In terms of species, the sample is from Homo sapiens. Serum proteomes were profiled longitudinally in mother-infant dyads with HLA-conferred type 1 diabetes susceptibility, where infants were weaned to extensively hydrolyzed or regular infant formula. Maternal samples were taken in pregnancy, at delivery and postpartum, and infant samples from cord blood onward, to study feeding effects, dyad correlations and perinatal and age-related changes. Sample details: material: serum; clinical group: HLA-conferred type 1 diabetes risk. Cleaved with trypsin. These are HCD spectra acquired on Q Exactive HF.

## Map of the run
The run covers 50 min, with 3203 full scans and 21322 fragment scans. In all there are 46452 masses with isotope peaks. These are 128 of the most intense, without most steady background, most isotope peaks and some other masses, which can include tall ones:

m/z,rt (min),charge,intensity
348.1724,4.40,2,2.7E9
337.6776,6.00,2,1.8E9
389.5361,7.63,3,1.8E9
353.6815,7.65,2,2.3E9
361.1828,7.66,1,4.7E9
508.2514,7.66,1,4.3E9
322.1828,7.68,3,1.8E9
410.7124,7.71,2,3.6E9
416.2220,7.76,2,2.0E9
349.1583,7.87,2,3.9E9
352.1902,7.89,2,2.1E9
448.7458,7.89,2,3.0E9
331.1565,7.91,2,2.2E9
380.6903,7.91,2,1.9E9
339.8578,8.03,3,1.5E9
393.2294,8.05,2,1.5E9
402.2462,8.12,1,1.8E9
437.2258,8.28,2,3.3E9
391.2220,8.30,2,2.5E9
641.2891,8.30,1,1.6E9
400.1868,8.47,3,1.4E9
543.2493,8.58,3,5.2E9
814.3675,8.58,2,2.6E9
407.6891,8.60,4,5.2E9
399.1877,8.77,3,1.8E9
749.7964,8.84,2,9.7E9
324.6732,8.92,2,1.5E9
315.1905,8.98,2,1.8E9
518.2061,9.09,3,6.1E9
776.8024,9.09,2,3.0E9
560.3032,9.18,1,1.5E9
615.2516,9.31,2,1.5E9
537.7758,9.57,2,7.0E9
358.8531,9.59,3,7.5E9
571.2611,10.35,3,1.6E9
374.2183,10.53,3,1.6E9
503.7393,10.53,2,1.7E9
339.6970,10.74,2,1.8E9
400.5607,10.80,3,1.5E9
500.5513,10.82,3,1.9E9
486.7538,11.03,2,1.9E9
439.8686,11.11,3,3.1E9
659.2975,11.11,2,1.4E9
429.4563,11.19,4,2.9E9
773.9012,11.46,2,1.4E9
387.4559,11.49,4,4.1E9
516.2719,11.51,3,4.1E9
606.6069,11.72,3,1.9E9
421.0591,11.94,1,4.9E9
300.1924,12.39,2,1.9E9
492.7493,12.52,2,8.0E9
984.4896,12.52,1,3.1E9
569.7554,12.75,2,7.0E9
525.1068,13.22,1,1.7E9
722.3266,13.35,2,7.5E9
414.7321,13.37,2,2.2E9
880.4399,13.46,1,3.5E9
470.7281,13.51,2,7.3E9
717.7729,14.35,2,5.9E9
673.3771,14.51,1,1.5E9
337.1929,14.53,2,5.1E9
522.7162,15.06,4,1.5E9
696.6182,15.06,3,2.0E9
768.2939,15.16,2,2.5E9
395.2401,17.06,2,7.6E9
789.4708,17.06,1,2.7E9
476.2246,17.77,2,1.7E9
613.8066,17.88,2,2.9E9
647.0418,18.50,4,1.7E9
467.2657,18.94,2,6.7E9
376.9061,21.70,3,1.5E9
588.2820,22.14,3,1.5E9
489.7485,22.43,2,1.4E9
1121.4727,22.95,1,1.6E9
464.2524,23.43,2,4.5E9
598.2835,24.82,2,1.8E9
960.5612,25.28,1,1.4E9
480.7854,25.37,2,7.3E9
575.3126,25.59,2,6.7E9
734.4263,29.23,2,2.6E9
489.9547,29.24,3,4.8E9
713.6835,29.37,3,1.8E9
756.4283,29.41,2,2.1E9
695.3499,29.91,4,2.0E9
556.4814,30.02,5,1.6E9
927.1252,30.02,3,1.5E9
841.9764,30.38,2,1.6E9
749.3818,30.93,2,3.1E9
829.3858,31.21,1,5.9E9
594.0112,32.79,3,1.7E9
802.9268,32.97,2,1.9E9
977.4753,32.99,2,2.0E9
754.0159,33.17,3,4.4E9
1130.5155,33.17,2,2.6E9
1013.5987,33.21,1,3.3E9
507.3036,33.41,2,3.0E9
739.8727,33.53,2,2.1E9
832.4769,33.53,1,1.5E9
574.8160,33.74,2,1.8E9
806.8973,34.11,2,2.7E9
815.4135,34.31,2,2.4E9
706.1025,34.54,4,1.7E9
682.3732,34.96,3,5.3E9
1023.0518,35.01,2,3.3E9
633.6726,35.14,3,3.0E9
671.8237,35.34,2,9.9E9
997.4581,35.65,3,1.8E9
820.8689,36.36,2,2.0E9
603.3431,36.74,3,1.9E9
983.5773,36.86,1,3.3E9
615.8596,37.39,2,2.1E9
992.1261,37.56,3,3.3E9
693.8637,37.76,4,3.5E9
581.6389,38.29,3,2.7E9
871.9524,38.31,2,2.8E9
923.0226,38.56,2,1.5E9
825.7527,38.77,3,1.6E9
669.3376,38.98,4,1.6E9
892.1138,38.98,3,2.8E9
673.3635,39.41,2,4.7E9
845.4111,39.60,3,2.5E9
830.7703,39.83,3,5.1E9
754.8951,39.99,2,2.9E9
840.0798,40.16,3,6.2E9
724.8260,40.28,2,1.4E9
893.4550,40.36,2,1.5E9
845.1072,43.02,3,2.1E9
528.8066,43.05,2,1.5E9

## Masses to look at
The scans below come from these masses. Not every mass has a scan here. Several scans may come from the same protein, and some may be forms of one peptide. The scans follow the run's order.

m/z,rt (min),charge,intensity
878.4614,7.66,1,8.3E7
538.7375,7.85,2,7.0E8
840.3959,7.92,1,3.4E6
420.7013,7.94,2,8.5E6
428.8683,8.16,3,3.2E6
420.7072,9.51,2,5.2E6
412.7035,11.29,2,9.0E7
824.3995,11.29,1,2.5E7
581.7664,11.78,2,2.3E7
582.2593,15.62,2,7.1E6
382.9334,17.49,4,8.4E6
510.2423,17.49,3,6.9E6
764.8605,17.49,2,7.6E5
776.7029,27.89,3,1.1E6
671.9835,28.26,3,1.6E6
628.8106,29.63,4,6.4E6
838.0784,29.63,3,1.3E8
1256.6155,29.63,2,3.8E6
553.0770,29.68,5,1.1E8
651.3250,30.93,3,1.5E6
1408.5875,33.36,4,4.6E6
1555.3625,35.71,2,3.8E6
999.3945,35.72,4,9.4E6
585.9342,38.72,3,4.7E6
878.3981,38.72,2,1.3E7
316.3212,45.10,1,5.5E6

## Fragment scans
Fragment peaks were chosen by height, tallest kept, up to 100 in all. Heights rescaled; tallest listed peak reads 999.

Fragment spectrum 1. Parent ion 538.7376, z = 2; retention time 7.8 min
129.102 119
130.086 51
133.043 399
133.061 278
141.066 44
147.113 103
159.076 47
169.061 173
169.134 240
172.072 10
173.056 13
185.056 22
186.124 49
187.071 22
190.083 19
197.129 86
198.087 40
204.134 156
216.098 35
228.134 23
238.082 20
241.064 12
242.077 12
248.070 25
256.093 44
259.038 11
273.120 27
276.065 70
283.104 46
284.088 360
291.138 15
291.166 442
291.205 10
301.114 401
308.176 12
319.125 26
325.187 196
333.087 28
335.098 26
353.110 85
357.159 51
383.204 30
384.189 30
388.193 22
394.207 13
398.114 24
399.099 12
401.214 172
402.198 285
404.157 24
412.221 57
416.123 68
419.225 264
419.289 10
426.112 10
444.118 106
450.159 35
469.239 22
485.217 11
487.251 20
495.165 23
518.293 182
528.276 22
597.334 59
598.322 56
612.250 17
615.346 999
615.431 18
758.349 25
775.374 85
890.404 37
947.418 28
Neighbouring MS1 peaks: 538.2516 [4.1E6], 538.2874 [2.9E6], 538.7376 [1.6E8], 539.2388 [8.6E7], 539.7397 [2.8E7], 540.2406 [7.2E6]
Peptide candidates:
1. EGDC[Carbamidomethyl]PVQSGK | 99%
Source protein: Kininogen-1 (KNG1, P01042)
Explained peaks:
ion	m/z
y6+	615.346
y3+	291.166
imm C(cam)	133.043
b3-H2O+	284.088
y4-NH3+	402.198
y4+	419.225
int PV-CO	169.134
int PVQ	325.187
y5+	518.293
b2-H2O+	169.061
y4-H2O+	401.214
y2+	204.134
y1-H2O+	129.102
b4-H2O+	444.118
y1+	147.113
int PV	197.129
y7+	775.374
int DC[Carbamidomethyl]	276.065
y6-H2O+	597.334
int PVQS	412.221
y6-NH3+	598.322
int C[Carbamidomethyl]PV	357.159
y1-NH3+	130.086
y2-H2O+	186.124
a2+	159.076
int QS-H2O	198.087
y8+	890.404
int QS	216.098
int GDC[Carbamidomethyl]	333.087
y9+	947.418
int QSG	273.120
y7-NH3+	758.349
int DC[Carbamidomethyl]-CO	248.070
int VQ	228.134
b2+	187.071
int PVQSG	469.239
y7++	388.193
int GD	173.056
y6++	308.176
int C[Carbamidomethyl]PVQ	485.217

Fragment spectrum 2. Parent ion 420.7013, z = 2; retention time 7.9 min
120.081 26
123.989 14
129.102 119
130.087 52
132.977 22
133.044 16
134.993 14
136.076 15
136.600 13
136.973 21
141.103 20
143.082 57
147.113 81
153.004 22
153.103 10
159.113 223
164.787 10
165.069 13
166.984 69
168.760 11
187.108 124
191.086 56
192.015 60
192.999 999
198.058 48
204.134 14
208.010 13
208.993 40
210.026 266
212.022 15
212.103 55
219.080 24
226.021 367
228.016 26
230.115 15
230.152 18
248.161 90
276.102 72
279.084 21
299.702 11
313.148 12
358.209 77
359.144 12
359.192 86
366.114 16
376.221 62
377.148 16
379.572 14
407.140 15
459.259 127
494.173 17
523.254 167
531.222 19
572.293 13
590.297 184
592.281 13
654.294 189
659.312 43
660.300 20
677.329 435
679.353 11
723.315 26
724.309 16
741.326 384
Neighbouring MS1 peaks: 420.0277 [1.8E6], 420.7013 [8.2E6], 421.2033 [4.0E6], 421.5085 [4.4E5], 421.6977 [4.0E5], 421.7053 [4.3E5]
Peptide candidates:
1. VSMM[Oxidation]QTK | 99%
Source protein: Heparin cofactor 2 (SERPIND1, P05546)
Explained peaks:
ion	m/z
y6-CH4SO+	677.329
y6+	741.326
a2+	159.113
y5+	654.294
y5-CH4SO+	590.297
y4+	523.254
y4-CH4SO+	459.259
b2+	187.108
y1-H2O+	129.102
y2+	248.161
y3-NH3+	359.192
y1+	147.113
y3-H2O+	358.209
y3+	376.221
y1-NH3+	130.087
y6-H2O+	723.315
y2-H2O+	230.152
int SMM[Oxidation]Q	494.173
int SMM[Oxidation]	366.114
int M[Oxidation]QT	377.148
int MM[Oxidation]Q	407.140

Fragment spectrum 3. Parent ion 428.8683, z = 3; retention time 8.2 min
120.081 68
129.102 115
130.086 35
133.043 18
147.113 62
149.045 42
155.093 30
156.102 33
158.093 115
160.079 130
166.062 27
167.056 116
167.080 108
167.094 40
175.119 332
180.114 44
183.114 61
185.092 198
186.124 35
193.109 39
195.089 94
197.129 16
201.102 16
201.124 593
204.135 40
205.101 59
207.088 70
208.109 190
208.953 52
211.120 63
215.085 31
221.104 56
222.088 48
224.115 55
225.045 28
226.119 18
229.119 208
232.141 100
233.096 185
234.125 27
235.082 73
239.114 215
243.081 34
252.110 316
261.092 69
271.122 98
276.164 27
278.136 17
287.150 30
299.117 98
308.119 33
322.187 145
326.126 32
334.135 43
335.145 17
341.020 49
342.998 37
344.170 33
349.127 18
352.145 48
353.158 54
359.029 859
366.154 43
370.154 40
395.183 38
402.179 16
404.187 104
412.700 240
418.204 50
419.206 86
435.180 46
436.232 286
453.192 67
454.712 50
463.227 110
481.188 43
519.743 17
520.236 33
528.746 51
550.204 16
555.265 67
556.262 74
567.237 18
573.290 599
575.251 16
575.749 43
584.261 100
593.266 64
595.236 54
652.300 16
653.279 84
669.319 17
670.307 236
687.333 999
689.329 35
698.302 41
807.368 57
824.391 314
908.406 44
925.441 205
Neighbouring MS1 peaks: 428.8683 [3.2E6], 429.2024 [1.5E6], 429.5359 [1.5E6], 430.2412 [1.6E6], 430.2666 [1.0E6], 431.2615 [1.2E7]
Peptide candidates:
1. VEMTHNHNFR | 99%
Source protein: Heparin cofactor 2 (SERPIND1, P05546)
Explained peaks:
ion	m/z
y5+	687.333
y4+	573.290
a2+	201.124
y1+	175.119
int HN	252.110
y6+	824.391
y3+	436.232
y6++	412.700
y5-NH3+	670.307
int TH	239.114
b2+	229.119
y7+	925.441
int MT	233.096
y2+	322.187
y1-NH3+	158.093
y7++	463.227
y6-NH3++	404.187
y9-H2O++	584.261
y3-NH3+	419.206
y4-NH3+	556.262
int EM	261.092
imm F	120.081
y9++	593.266
int TH-CO	211.120
int MT-CO	205.101
y6-NH3+	807.368
int TH-H2O	221.104
int HN-CO	224.115
int THN	353.158
y8++	528.746
y7-NH3++	454.712
int MTH-H2O	352.145
y7-NH3+	908.406
int NHN	366.154
int MTH	370.154
int EM-H2O	243.081
y5++	344.170
y8-NH3++	520.236
int MT-H2O	215.085
y4++	287.150
int THN-H2O	335.145
y8-H2O++	519.743

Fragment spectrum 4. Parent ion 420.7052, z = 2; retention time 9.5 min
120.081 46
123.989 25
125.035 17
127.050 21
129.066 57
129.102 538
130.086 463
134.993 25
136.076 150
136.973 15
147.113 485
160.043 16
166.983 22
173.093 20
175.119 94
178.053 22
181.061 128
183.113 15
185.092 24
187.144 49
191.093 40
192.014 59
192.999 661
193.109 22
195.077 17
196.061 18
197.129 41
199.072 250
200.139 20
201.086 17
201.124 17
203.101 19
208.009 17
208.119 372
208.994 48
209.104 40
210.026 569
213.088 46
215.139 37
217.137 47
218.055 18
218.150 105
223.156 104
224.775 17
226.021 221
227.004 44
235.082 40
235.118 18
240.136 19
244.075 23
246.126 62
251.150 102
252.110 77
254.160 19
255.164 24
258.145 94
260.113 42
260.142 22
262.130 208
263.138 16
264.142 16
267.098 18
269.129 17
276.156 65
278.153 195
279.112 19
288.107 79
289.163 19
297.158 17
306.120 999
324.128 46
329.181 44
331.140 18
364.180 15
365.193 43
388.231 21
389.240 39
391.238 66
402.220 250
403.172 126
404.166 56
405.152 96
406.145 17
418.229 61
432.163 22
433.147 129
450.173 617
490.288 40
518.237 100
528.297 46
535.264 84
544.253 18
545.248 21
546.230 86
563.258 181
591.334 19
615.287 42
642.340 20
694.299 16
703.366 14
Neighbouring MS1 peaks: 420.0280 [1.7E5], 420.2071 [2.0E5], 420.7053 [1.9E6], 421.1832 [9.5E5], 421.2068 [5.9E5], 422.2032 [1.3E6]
Peptide candidates:
1. TN[Ammonia-loss]NHIMK | 70%
2. something unlisted | 30%
Source protein: Heparin cofactor 2 (SERPIND1, P05546), if the peptide is right
Explained peaks:
ion	m/z
b4+	450.173
y1-H2O+	129.102
y1+	147.113
y1-NH3+	130.086
b2+	199.072
y2+	278.153
b5+	563.258
b4-NH3+	433.147
b2-H2O+	181.061
b5-NH3+	546.230
a5+	535.264
y3+	391.238
y4+	528.297
int NHI	365.193
y2-H2O+	260.142
b4-H2O+	432.163
b5-H2O+	545.248
y5+	642.340
b6+	694.299

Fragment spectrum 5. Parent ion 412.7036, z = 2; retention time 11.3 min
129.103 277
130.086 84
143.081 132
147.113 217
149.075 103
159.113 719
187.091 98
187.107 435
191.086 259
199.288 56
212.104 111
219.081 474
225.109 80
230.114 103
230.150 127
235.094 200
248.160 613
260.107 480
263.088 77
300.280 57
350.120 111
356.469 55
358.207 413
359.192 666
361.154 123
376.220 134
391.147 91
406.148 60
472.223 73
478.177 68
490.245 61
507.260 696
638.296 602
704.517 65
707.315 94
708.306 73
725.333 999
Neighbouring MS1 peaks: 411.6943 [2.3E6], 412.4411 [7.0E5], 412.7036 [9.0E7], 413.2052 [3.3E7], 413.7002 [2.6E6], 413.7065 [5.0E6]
Against scan 2, this peptide measures about 16.00 Da lighter. Shared peaks include scan 2's b2+, y1+, y2+ and y3+. Shifted by that mass: that scan's y4+ to 507.260, y5+ to 638.296, y6+ to 725.333.
Peptide candidates:
1. VSMMQTK | 99%
Source protein: Heparin cofactor 2 (SERPIND1, P05546)
Explained peaks:
ion	m/z
y6+	725.333
a2+	159.113
y4+	507.260
y3-NH3+	359.192
y2+	248.160
y5+	638.296
int MQ	260.107
int SM	219.081
b2+	187.107
y3-H2O+	358.207
y1-H2O+	129.103
int SM-CO	191.086
y1+	147.113
int MM-CO	235.094
y3+	376.220
y2-H2O+	230.150
int MQT	361.154
int QT-H2O	212.104
int SMM	350.120
int QT	230.114
y6-H2O+	707.315
int MMQ	391.147
y1-NH3+	130.086
int MM	263.088
y6-NH3+	708.306
int SMMQ	478.177

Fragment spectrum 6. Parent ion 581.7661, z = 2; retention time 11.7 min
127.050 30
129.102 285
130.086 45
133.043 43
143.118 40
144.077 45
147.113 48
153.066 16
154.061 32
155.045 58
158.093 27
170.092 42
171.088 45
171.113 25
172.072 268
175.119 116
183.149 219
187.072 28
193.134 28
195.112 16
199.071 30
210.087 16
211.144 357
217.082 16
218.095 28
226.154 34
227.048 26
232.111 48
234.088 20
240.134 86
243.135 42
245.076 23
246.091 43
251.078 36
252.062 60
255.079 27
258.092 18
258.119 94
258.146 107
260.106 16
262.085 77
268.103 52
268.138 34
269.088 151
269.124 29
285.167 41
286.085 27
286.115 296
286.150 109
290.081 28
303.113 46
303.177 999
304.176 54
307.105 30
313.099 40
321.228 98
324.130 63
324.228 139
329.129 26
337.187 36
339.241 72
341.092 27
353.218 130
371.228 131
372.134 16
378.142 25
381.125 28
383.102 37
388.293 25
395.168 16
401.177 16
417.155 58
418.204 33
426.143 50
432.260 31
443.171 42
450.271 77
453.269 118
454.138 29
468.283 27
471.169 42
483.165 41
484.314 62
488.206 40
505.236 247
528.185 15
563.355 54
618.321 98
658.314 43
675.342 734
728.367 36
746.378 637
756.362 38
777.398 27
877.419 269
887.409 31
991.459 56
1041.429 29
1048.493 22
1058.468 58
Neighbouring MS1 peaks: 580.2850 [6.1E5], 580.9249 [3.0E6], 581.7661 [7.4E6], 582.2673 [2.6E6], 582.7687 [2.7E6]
Peptide candidates:
1. NGNMAGISDQR | 99%
Source protein: Heparin cofactor 2 (SERPIND1, P05546)
Explained peaks:
ion	m/z
y2+	303.177
y6+	675.342
y7+	746.378
b3+	286.115
y8+	877.419
b2+	172.072
y4+	505.236
b3-NH3+	269.088
y1+	175.119
y2-NH3+	286.150
int GIS	258.146
y5+	618.321
a3+	258.119
int GIS-H2O	240.134
b2-NH3+	155.045
b4+	417.155
y9+	991.459
b3-H2O+	268.103
int GNM	303.113
a2+	144.077
y6-NH3+	658.314
int NM	246.091
b5-NH3+	471.169
y2-H2O+	285.167
int GI-CO	143.118
y4-NH3+	488.206
y7-H2O+	728.367
y3+	418.204
b2-H2O+	154.061
int NM-CO	218.095
y1-NH3+	158.093
int GI	171.113
y3-NH3+	401.177
int MAG	260.106
b6-NH3+	528.185

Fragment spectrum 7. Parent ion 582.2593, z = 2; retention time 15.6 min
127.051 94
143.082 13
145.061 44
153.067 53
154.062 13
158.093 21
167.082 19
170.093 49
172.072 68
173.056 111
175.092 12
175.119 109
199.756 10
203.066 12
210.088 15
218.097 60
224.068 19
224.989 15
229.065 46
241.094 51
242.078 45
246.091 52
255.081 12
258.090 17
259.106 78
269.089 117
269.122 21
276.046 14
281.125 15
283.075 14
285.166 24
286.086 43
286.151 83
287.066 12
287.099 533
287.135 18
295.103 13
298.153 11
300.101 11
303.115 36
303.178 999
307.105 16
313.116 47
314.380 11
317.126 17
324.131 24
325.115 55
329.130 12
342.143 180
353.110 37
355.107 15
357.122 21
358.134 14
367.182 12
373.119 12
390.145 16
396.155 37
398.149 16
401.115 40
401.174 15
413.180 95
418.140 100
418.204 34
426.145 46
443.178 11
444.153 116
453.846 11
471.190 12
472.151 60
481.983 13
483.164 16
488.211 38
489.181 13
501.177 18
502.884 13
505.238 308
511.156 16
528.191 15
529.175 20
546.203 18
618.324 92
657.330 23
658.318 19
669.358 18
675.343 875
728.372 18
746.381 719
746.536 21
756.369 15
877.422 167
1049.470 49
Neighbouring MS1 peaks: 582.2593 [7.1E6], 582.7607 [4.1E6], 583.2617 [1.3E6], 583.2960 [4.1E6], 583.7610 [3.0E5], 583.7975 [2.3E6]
Relative to scan 6, the neutral mass is about 0.99 Da heavier. Recurring here: scan 6's y1+, y2+, y3+, y4+, y5+, y6+, y7+ and y8+. Moved by the same mass: scan 6's b3+ to 287.099, b4+ to 418.140.
Peptide candidates:
1. NGN[Deamidated]MAGISDQR | 80%
2. N[Deamidated]GNMAGISDQR | 20%
Source protein: Heparin cofactor 2 (SERPIND1, P05546)
Explained peaks, taking the likeliest candidate:
ion	m/z
y2+	303.178
y6+	675.343
y7+	746.381
b3+	287.099
y4+	505.238
y8+	877.422
b3-H2O+	269.089
int GN[Deamidated]	173.056
y1+	175.119
b4+	418.140
y5+	618.324
y2-NH3+	286.151
a3+	259.106
b2+	172.072
b5-NH3+	472.151
y10+	1049.470
int GN[Deamidated]-CO	145.061
b4-NH3+	401.115
y4-NH3+	488.211
y3+	418.204
y2-H2O+	285.166
y6-H2O+	657.330
y1-NH3+	158.093
b6-NH3+	529.175
y6-NH3+	658.318
b6+	546.203
y7-H2O+	728.372
a4+	390.145
b6-H2O+	528.191
b5+	489.181
b2-H2O+	154.062
int SD	203.066

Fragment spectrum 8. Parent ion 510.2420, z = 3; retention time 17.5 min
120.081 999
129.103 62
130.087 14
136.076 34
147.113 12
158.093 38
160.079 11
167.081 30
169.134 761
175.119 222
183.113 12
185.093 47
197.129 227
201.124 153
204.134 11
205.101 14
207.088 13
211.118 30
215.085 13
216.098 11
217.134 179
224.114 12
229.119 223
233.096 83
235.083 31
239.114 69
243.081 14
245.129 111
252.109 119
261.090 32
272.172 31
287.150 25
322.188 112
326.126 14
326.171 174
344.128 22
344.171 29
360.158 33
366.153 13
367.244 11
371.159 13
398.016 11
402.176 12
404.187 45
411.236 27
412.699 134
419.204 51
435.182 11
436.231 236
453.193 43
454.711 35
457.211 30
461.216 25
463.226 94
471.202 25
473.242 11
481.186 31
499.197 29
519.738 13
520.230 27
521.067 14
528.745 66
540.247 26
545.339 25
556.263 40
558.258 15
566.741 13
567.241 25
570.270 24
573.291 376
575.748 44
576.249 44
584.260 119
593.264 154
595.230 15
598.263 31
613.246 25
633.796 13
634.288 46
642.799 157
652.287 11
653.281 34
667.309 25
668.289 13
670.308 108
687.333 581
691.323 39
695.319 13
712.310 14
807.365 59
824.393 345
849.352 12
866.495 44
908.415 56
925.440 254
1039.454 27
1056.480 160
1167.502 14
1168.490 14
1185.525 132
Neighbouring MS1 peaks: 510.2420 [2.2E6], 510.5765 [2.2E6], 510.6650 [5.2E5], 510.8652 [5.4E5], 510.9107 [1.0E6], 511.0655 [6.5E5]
Relative to scan 3, this peptide measures about 244.12 Da heavier. The peaks in common include scan 3's y5+, y5++, y6+, y6++, y7+, y7++, y8++ and y9++. Shifted by that mass: scan 3's b2+ to 473.242 (b4+ here).
Peptide candidates:
1. FPVEMTHNHNFR | 99%
Source protein: Heparin cofactor 2 (SERPIND1, P05546)
Explained peaks:
ion	m/z
imm F	120.081
int PV-CO	169.134
y5+	687.333
y4+	573.291
y6+	824.393
y7+	925.440
y3+	436.231
int PV	197.129
int VE	229.119
y1+	175.119
a2+	217.134
int PVE	326.171
y8+	1056.480
y10++	642.799
y9++	593.264
int VE-CO	201.124
y6++	412.699
y9+	1185.525
y9-H2O++	584.260
int HN	252.109
y2+	322.188
b2+	245.129
y5-NH3+	670.308
y7++	463.226
int MT	233.096
int TH	239.114
y8++	528.745
y6-NH3+	807.365
y7-NH3+	908.415
y3-NH3+	419.204
y10-NH3++	634.288
y6-NH3++	404.187
y4-NH3+	556.263
y11++	691.323
y1-NH3+	158.093
y7-NH3++	454.711
int VEM	360.158
int EM	261.090
int TH-CO	211.118
int PVEM	457.211
y5++	344.171
int EMTH	499.197
y8-NH3++	520.230
y8-NH3+	1039.454
y4++	287.150
int PVEMT	558.258
y9-NH3+	1168.490
int EM-H2O	243.081
int MT-CO	205.101
y10-H2O++	633.796
y8-H2O++	519.738
int PVEMTH	695.319
int MT-H2O	215.085
int NHN	366.153
int HN-CO	224.114
b4+	473.242

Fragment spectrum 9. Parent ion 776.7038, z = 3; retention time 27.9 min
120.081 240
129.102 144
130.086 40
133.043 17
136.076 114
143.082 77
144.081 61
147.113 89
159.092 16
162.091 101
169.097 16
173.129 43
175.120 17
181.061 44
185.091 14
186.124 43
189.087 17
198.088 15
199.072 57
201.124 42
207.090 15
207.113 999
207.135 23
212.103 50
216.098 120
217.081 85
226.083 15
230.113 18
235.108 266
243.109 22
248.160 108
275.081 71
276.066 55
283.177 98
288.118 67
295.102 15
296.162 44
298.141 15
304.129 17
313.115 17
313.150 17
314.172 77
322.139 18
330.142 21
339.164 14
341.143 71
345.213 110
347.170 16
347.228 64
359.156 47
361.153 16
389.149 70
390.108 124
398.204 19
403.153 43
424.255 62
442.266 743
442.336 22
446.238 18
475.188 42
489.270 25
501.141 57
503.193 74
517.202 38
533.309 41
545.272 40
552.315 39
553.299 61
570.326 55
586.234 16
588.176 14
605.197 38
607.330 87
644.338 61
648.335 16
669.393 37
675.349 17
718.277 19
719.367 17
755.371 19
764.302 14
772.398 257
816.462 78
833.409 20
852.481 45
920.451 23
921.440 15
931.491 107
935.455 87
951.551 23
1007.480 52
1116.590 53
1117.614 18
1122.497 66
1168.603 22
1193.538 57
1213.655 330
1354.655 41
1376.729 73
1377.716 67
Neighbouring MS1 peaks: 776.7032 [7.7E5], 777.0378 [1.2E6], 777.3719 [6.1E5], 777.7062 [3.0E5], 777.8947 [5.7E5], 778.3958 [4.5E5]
Peptide candidates:
1. SFSQNC[Carbamidomethyl]DIYPGKDFVQPPTK | 99%
Source protein: Kininogen-1 (KNG1, P01042)
Explained peaks:
ion	m/z
a2+	207.113
y4+	442.266
y11+	1213.655
b2+	235.108
imm F	120.081
y1-H2O+	129.102
int NC[Carbamidomethyl]D	390.108
int SQ	216.098
imm Y	136.076
y3+	345.213
y2+	248.160
y8+	931.491
int PGK	283.177
y1+	147.113
y11++	607.330
y7+	816.462
int NC[Carbamidomethyl]DI	503.193
y12+	1376.729
int NC[Carbamidomethyl]	275.081
int C[Carbamidomethyl]DI	389.149
y4-H2O+	424.255
int PGKDFV	644.338
y5-NH3+	553.299
int C[Carbamidomethyl]D	276.066
y5+	570.326
int PPT	296.162
int GK	186.124
int PGKDF	545.272
y1-NH3+	130.086
y5-H2O+	552.315
y6+	669.393
int QN	243.109
int SQN	330.142
int PGKD	398.204
int YPGK	446.238
b3+	322.139
imm C(cam)	133.043
b3-H2O+	304.129
int SQ-H2O	198.088

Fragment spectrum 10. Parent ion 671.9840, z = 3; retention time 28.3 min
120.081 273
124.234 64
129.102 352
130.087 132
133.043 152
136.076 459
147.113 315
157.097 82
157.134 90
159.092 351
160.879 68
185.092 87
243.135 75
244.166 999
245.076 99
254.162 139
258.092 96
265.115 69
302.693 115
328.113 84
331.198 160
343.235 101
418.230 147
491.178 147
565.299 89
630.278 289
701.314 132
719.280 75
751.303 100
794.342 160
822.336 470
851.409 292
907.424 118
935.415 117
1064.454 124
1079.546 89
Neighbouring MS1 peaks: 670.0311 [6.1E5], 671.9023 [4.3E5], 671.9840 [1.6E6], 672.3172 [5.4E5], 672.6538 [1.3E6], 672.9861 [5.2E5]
Peptide candidates: unknown

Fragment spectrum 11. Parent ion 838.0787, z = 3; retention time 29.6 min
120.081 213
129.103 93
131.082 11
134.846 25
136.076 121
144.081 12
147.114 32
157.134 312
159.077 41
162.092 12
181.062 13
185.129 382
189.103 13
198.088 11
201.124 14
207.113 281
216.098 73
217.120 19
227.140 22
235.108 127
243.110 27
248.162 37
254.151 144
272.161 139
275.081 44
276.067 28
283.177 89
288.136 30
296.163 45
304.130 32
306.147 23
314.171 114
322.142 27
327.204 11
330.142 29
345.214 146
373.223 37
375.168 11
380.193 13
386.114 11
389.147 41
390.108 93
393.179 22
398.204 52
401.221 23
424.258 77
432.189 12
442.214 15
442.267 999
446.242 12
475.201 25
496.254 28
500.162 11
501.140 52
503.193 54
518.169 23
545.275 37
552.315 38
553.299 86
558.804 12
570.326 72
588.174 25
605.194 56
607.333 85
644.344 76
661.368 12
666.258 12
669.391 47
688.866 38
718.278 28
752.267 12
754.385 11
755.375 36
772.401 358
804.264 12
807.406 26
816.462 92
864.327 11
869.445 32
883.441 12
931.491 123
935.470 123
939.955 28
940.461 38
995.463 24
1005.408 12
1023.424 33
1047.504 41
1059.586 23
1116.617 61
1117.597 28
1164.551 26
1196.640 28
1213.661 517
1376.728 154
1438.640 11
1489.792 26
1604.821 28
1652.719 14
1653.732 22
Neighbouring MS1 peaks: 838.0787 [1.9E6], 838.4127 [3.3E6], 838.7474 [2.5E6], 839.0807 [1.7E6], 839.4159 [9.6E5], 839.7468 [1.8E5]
Against scan 9, this peptide measures about 184.12 Da heavier. Recurring here: that scan's y4+, y5+, y6+, y7+, y8+, y11+, y11++ and y12+.
Peptide candidates:
1. IASFSQNC[Carbamidomethyl]DIYPGKDFVQPPTK | 99%
Source protein: Kininogen-1 (KNG1, P01042)
Explained peaks:
ion	m/z
y4+	442.267
y11+	1213.661
b2+	185.129
a2+	157.134
int SF-CO	207.113
imm F	120.081
y12+	1376.728
y3+	345.214
b3-H2O+	254.151
b3+	272.161
int SF	235.108
y8+	931.491
imm Y	136.076
y1-H2O+	129.103
int NC[Carbamidomethyl]D	390.108
y7+	816.462
int PGK	283.177
y5-NH3+	553.299
y11++	607.333
y4-H2O+	424.258
int PGKDFV	644.344
int SQ	216.098
y5+	570.326
y10+	1116.617
int NC[Carbamidomethyl]DI	503.193
int PGKD	398.204
y6+	669.391
int PPT	296.163
int NC[Carbamidomethyl]	275.081
int AS	159.077
int C[Carbamidomethyl]DI	389.147
y18++	1047.504
y5-H2O+	552.315
y12++	688.866
y16++ iso1	940.461
int PGKDF	545.275
y2+	248.162
b9+	1023.424
y1+	147.114
int SFS-H2O	304.130
int ASF-H2O	288.136
int SQN	330.142
y14+	1604.821
int C[Carbamidomethyl]D	276.067
y16++	939.955
y11-NH3+	1196.640
int SFS	322.142
int QN	243.110
y20++	1164.551
int QNC[Carbamidomethyl]D	518.169
int ASF	306.147
b4-H2O+	401.221
y9+	1059.586
int ASFS	393.179
int YPGK	446.242
b9-H2O+	1005.408
y10++	558.804
int SQ-H2O	198.088
y3-H2O+	327.204
int AS-CO	131.082

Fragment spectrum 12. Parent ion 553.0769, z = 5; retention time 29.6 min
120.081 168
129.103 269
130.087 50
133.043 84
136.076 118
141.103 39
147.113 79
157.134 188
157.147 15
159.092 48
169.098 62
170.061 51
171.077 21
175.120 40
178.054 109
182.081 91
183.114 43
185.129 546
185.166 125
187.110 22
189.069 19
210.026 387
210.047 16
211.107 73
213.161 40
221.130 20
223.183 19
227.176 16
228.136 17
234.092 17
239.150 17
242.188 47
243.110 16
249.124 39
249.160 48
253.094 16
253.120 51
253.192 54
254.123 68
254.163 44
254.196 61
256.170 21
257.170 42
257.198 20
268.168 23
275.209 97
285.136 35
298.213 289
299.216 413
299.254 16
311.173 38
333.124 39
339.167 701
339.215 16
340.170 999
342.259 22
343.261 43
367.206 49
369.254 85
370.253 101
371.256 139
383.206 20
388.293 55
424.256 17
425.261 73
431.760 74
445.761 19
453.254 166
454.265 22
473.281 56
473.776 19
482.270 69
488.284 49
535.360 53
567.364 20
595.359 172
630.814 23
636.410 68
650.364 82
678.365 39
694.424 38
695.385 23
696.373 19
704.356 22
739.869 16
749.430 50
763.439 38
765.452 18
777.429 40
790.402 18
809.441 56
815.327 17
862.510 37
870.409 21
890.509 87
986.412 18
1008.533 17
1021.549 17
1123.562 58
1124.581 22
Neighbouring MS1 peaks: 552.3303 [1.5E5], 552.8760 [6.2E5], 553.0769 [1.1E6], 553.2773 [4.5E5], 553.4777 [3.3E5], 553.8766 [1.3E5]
Peptide candidates: unidentified

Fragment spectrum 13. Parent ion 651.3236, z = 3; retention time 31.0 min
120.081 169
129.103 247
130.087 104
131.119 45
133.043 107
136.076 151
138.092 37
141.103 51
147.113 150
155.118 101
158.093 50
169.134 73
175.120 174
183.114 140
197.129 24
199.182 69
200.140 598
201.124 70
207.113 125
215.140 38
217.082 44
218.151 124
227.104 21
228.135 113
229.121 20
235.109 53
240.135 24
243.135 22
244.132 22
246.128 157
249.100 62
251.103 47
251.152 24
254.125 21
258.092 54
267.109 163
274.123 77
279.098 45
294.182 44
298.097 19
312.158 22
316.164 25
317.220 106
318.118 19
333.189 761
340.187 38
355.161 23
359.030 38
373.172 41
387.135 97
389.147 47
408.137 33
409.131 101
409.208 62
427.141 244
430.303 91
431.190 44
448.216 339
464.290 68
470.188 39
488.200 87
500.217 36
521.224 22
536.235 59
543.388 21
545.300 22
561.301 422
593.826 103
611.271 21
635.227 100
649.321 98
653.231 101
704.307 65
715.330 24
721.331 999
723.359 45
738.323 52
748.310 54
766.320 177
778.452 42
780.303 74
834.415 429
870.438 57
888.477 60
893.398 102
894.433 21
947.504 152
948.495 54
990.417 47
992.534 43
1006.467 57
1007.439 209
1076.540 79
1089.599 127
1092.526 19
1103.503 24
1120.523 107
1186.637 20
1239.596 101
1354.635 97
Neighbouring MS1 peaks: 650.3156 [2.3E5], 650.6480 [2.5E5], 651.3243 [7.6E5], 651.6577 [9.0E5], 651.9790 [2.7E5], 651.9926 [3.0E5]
Peptide candidates:
1. EHC[Carbamidomethyl]PELPPVDNSIFVAK | 99%
Source protein: C4b-binding protein beta chain (C4BPB, P20851)
Explained peaks:
ion	m/z
y2-H2O+	200.140
y15-H2O++	834.415
y1-H2O+	129.103
b3+	427.141
b6+	766.320
imm F	120.081
b2+	267.109
y1+	147.113
y10+	1089.599
y2+	218.151
imm C(cam)	133.043
y3+	317.220
y1-NH3+	130.087
y11++	593.826
b3-H2O+	409.131
b5+	653.231
b5-H2O+	635.227
int C[Carbamidomethyl]PE	387.135
y2-NH3+	201.124
y4+	464.290
int PPVD	409.208
b2-H2O+	249.100
b6-H2O+	748.310
a6+	738.323
int PPV	294.182
y9+	992.534
y7+	778.452
int PEL	340.187
int C[Carbamidomethyl]PEL	500.217
y10++	545.300
int PVD	312.158
b16-H2O++	894.433
y11+	1186.637
b5-H2O++	318.118

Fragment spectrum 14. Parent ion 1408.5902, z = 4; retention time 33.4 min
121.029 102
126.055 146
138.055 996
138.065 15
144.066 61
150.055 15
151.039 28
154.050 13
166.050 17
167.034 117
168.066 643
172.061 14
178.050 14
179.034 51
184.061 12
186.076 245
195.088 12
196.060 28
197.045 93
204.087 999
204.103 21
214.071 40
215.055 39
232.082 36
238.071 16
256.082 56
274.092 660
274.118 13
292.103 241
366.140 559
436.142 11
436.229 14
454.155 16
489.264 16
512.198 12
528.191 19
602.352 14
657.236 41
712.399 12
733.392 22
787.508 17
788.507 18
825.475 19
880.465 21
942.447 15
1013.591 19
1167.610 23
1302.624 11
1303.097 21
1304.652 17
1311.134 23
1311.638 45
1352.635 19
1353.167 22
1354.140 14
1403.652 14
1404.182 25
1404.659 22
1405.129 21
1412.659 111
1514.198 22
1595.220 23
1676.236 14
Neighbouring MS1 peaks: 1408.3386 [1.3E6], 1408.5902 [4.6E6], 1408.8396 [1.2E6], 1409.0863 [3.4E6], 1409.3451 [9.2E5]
Peptide candidates:
1. HGIQYFNNNTQHSSLFMLNEVK plus an N-glycan near 3010 Da; its composition is open | 90%
Source protein: Kininogen-1 (KNG1, P01042)
Explained peaks:
ion	m/z
HexNAc oxonium	204.087
HexNAc fragment oxonium	138.055
HexNAc-2H2O oxonium	168.066
HexHexNAc oxonium	366.140
HexNAc-H2O oxonium	186.076
Y1++	1412.659
HexNAc fragment oxonium	144.066
Y0++ iso1	1311.638
y10+	1167.610
Y3++	1595.220
Y0++	1311.134
Y2++	1514.198
y6+	733.392
y7+	880.465
Hex2HexNAc oxonium	528.191
y11+	1304.652
y4+	489.264
y5+	602.352
b4+	436.229
HexHexNAcFuc oxonium	512.198
b2+	195.088

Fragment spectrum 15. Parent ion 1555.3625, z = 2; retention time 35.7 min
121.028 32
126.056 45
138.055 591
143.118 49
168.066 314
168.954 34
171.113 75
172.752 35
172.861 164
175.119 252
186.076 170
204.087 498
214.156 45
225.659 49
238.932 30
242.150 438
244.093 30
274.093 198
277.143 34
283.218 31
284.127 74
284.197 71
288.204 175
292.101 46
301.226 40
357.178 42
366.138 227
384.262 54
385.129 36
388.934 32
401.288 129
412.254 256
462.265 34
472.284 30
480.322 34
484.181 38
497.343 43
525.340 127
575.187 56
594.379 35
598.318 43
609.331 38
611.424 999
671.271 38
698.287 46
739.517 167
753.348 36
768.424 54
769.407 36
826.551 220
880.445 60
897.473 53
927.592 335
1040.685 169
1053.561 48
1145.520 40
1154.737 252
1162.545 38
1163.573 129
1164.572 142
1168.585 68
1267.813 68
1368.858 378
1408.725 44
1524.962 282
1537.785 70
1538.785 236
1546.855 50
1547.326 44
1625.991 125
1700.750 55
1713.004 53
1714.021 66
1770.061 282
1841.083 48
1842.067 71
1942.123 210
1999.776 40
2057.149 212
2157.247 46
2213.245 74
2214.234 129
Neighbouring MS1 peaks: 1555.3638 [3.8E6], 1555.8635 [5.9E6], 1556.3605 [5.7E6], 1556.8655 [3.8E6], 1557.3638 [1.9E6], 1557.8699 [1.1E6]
Peptide candidates:
1. AVLQLNEEGVDTAGSTGVTLNLTSKPIILR | 99%
Source protein: Corticosteroid-binding globulin (SERPINA6, P08185)
Explained peaks:
ion	m/z
y5+	611.424
int LQ	242.150
y12+	1368.858
y8+	927.592
y14+	1524.962
y17+	1770.061
b4+	412.254
y1+	175.119
y10+	1154.737
y7+	826.551
y20+	2057.149
y19+	1942.123
y2+	288.204
y9+	1040.685
y6+	739.517
y3+	401.288
y22+ iso1	2214.234
b5+	525.340
y15+	1625.991
b2+	171.113
y22+	2213.245
b3+	284.197
b11+	1168.585
y11+	1267.813
y16+ iso1	1714.021
b8-NH3+	880.445
y3-NH3+	384.262
b7+	768.424
y16+	1713.004
b8+	897.473
precursor-NH3++	1546.855
a2+	143.118
b10+	1053.561
y18+	1841.083
int LQ-CO	214.156
y4-NH3+	497.343
int LNE	357.178
int NE	244.093

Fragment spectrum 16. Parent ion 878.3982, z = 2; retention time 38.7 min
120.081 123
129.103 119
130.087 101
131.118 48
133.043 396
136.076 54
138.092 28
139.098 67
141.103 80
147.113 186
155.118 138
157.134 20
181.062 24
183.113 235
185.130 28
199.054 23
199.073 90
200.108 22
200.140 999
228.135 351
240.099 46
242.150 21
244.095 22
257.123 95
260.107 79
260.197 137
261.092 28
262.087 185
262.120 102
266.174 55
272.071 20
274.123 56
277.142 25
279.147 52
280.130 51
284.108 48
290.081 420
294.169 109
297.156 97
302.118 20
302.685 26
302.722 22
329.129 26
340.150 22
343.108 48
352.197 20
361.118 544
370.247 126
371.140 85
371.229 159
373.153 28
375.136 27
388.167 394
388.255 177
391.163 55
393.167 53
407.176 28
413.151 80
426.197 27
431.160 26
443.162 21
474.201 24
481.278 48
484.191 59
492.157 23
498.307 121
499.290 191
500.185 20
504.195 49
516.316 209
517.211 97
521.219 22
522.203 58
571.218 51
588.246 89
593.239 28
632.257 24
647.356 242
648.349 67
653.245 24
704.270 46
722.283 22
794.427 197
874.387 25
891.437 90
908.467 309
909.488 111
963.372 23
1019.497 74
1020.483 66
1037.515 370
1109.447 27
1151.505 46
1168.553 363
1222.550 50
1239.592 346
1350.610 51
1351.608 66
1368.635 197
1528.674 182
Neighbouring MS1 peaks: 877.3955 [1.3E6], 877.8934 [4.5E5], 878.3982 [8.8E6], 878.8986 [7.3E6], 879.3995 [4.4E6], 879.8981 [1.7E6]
Peptide candidates:
1. NLC[Carbamidomethyl]EAMENFMQQLK | 99%
Source protein: C4b-binding protein beta chain (C4BPB, P20851)
Explained peaks:
ion	m/z
a2+	200.140
int C[Carbamidomethyl]EA	361.118
int C[Carbamidomethyl]E	290.081
imm C(cam)	133.043
b3+	388.167
y8+	1037.515
y9+	1168.553
b2+	228.135
y10+	1239.592
y7+	908.467
y5+	647.356
y4+	516.316
y6+	794.427
y11+	1368.635
y4-NH3+	499.290
y1+	147.113
int C[Carbamidomethyl]E-CO	262.087
y12+	1528.674
y3+	388.255
y3-NH3+	371.229
y2+	260.197
y3-H2O+	370.247
imm F	120.081
y4-H2O+	498.307
y1-H2O+	129.103
int NF	262.120
y1-NH3+	130.087
b4+	517.211
int QQ	257.123
y7-NH3+	891.437
b5+	588.246
b3-NH3+	371.140
int MQ	260.107
y8-H2O+	1019.497
y8-NH3+	1020.483
y11-NH3+	1351.608
int MENF	522.203
int LC[Carbamidomethyl]	274.123
int ENF	391.163
y11-H2O+	1350.610
b5-NH3+	571.218
int C[Carbamidomethyl]EA-H2O	343.108
int ME	261.092
int ENF-H2O	373.153
int FMQ	407.176
b9+	1109.447
int MEN	375.136
int LC[Carbamidomethyl]EA	474.201
int C[Carbamidomethyl]EAM	492.157
int EN	244.095
int NFMQ	521.219
int QL	242.150
int C[Carbamidomethyl]E-H2O	272.071
b4-NH3+	500.185

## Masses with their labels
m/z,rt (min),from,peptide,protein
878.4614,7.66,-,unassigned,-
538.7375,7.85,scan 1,EGDC[Carbamidomethyl]PVQSGK,KNG1
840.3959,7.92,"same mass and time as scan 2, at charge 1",VSMM[Oxidation]QTK,SERPIND1
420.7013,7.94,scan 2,VSMM[Oxidation]QTK,SERPIND1
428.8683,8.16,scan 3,VEMTHNHNFR,SERPIND1
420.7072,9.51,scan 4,TN[Ammonia-loss]NHIMK (uncertain),"SERPIND1, if the peptide is right"
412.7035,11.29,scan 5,VSMMQTK,SERPIND1
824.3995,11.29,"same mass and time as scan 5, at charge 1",VSMMQTK,SERPIND1
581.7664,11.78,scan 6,NGNMAGISDQR,SERPIND1
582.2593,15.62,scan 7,NGN[Deamidated]MAGISDQR (site uncertain),SERPIND1
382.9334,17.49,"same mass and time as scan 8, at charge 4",FPVEMTHNHNFR,SERPIND1
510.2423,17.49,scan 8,FPVEMTHNHNFR,SERPIND1
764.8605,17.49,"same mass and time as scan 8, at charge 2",FPVEMTHNHNFR,SERPIND1
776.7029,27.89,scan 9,SFSQNC[Carbamidomethyl]DIYPGKDFVQPPTK,KNG1
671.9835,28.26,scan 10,unassigned,-
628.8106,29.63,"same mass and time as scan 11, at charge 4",IASFSQNC[Carbamidomethyl]DIYPGKDFVQPPTK,KNG1
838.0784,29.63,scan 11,IASFSQNC[Carbamidomethyl]DIYPGKDFVQPPTK,KNG1
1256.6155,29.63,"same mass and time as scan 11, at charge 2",IASFSQNC[Carbamidomethyl]DIYPGKDFVQPPTK,KNG1
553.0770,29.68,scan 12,unassigned,-
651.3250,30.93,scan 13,EHC[Carbamidomethyl]PELPPVDNSIFVAK,C4BPB
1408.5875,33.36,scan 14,HGIQYFNNNTQHSSLFMLNEVK carrying about 3010 Da of N-glycan of unsettled composition,KNG1
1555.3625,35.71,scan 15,AVLQLNEEGVDTAGSTGVTLNLTSKPIILR,SERPINA6
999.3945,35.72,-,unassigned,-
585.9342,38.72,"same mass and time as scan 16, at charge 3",NLC[Carbamidomethyl]EAMENFMQQLK,C4BPB
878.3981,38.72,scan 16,NLC[Carbamidomethyl]EAMENFMQQLK,C4BPB
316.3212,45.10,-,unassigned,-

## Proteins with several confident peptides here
- Scans 1, 9, 11 and 14: 4 peptides of Kininogen-1 (KNG1, P01042). These scans cover residues 80-89, 162-183 and 241-262 of its 644 residues.
- Scans 2, 3, 5, 6, 7 and 8: 4 peptides of Heparin cofactor 2 (SERPIND1, P05546). These scans cover residues 303-314, 323-329 and 421-431 of its 499 residues. Scan 4 may belong here too.
- Scans 13 and 16: 2 peptides of C4b-binding protein beta chain (C4BPB, P20851). These scans cover residues 21-37 and 214-227 of its 252 residues.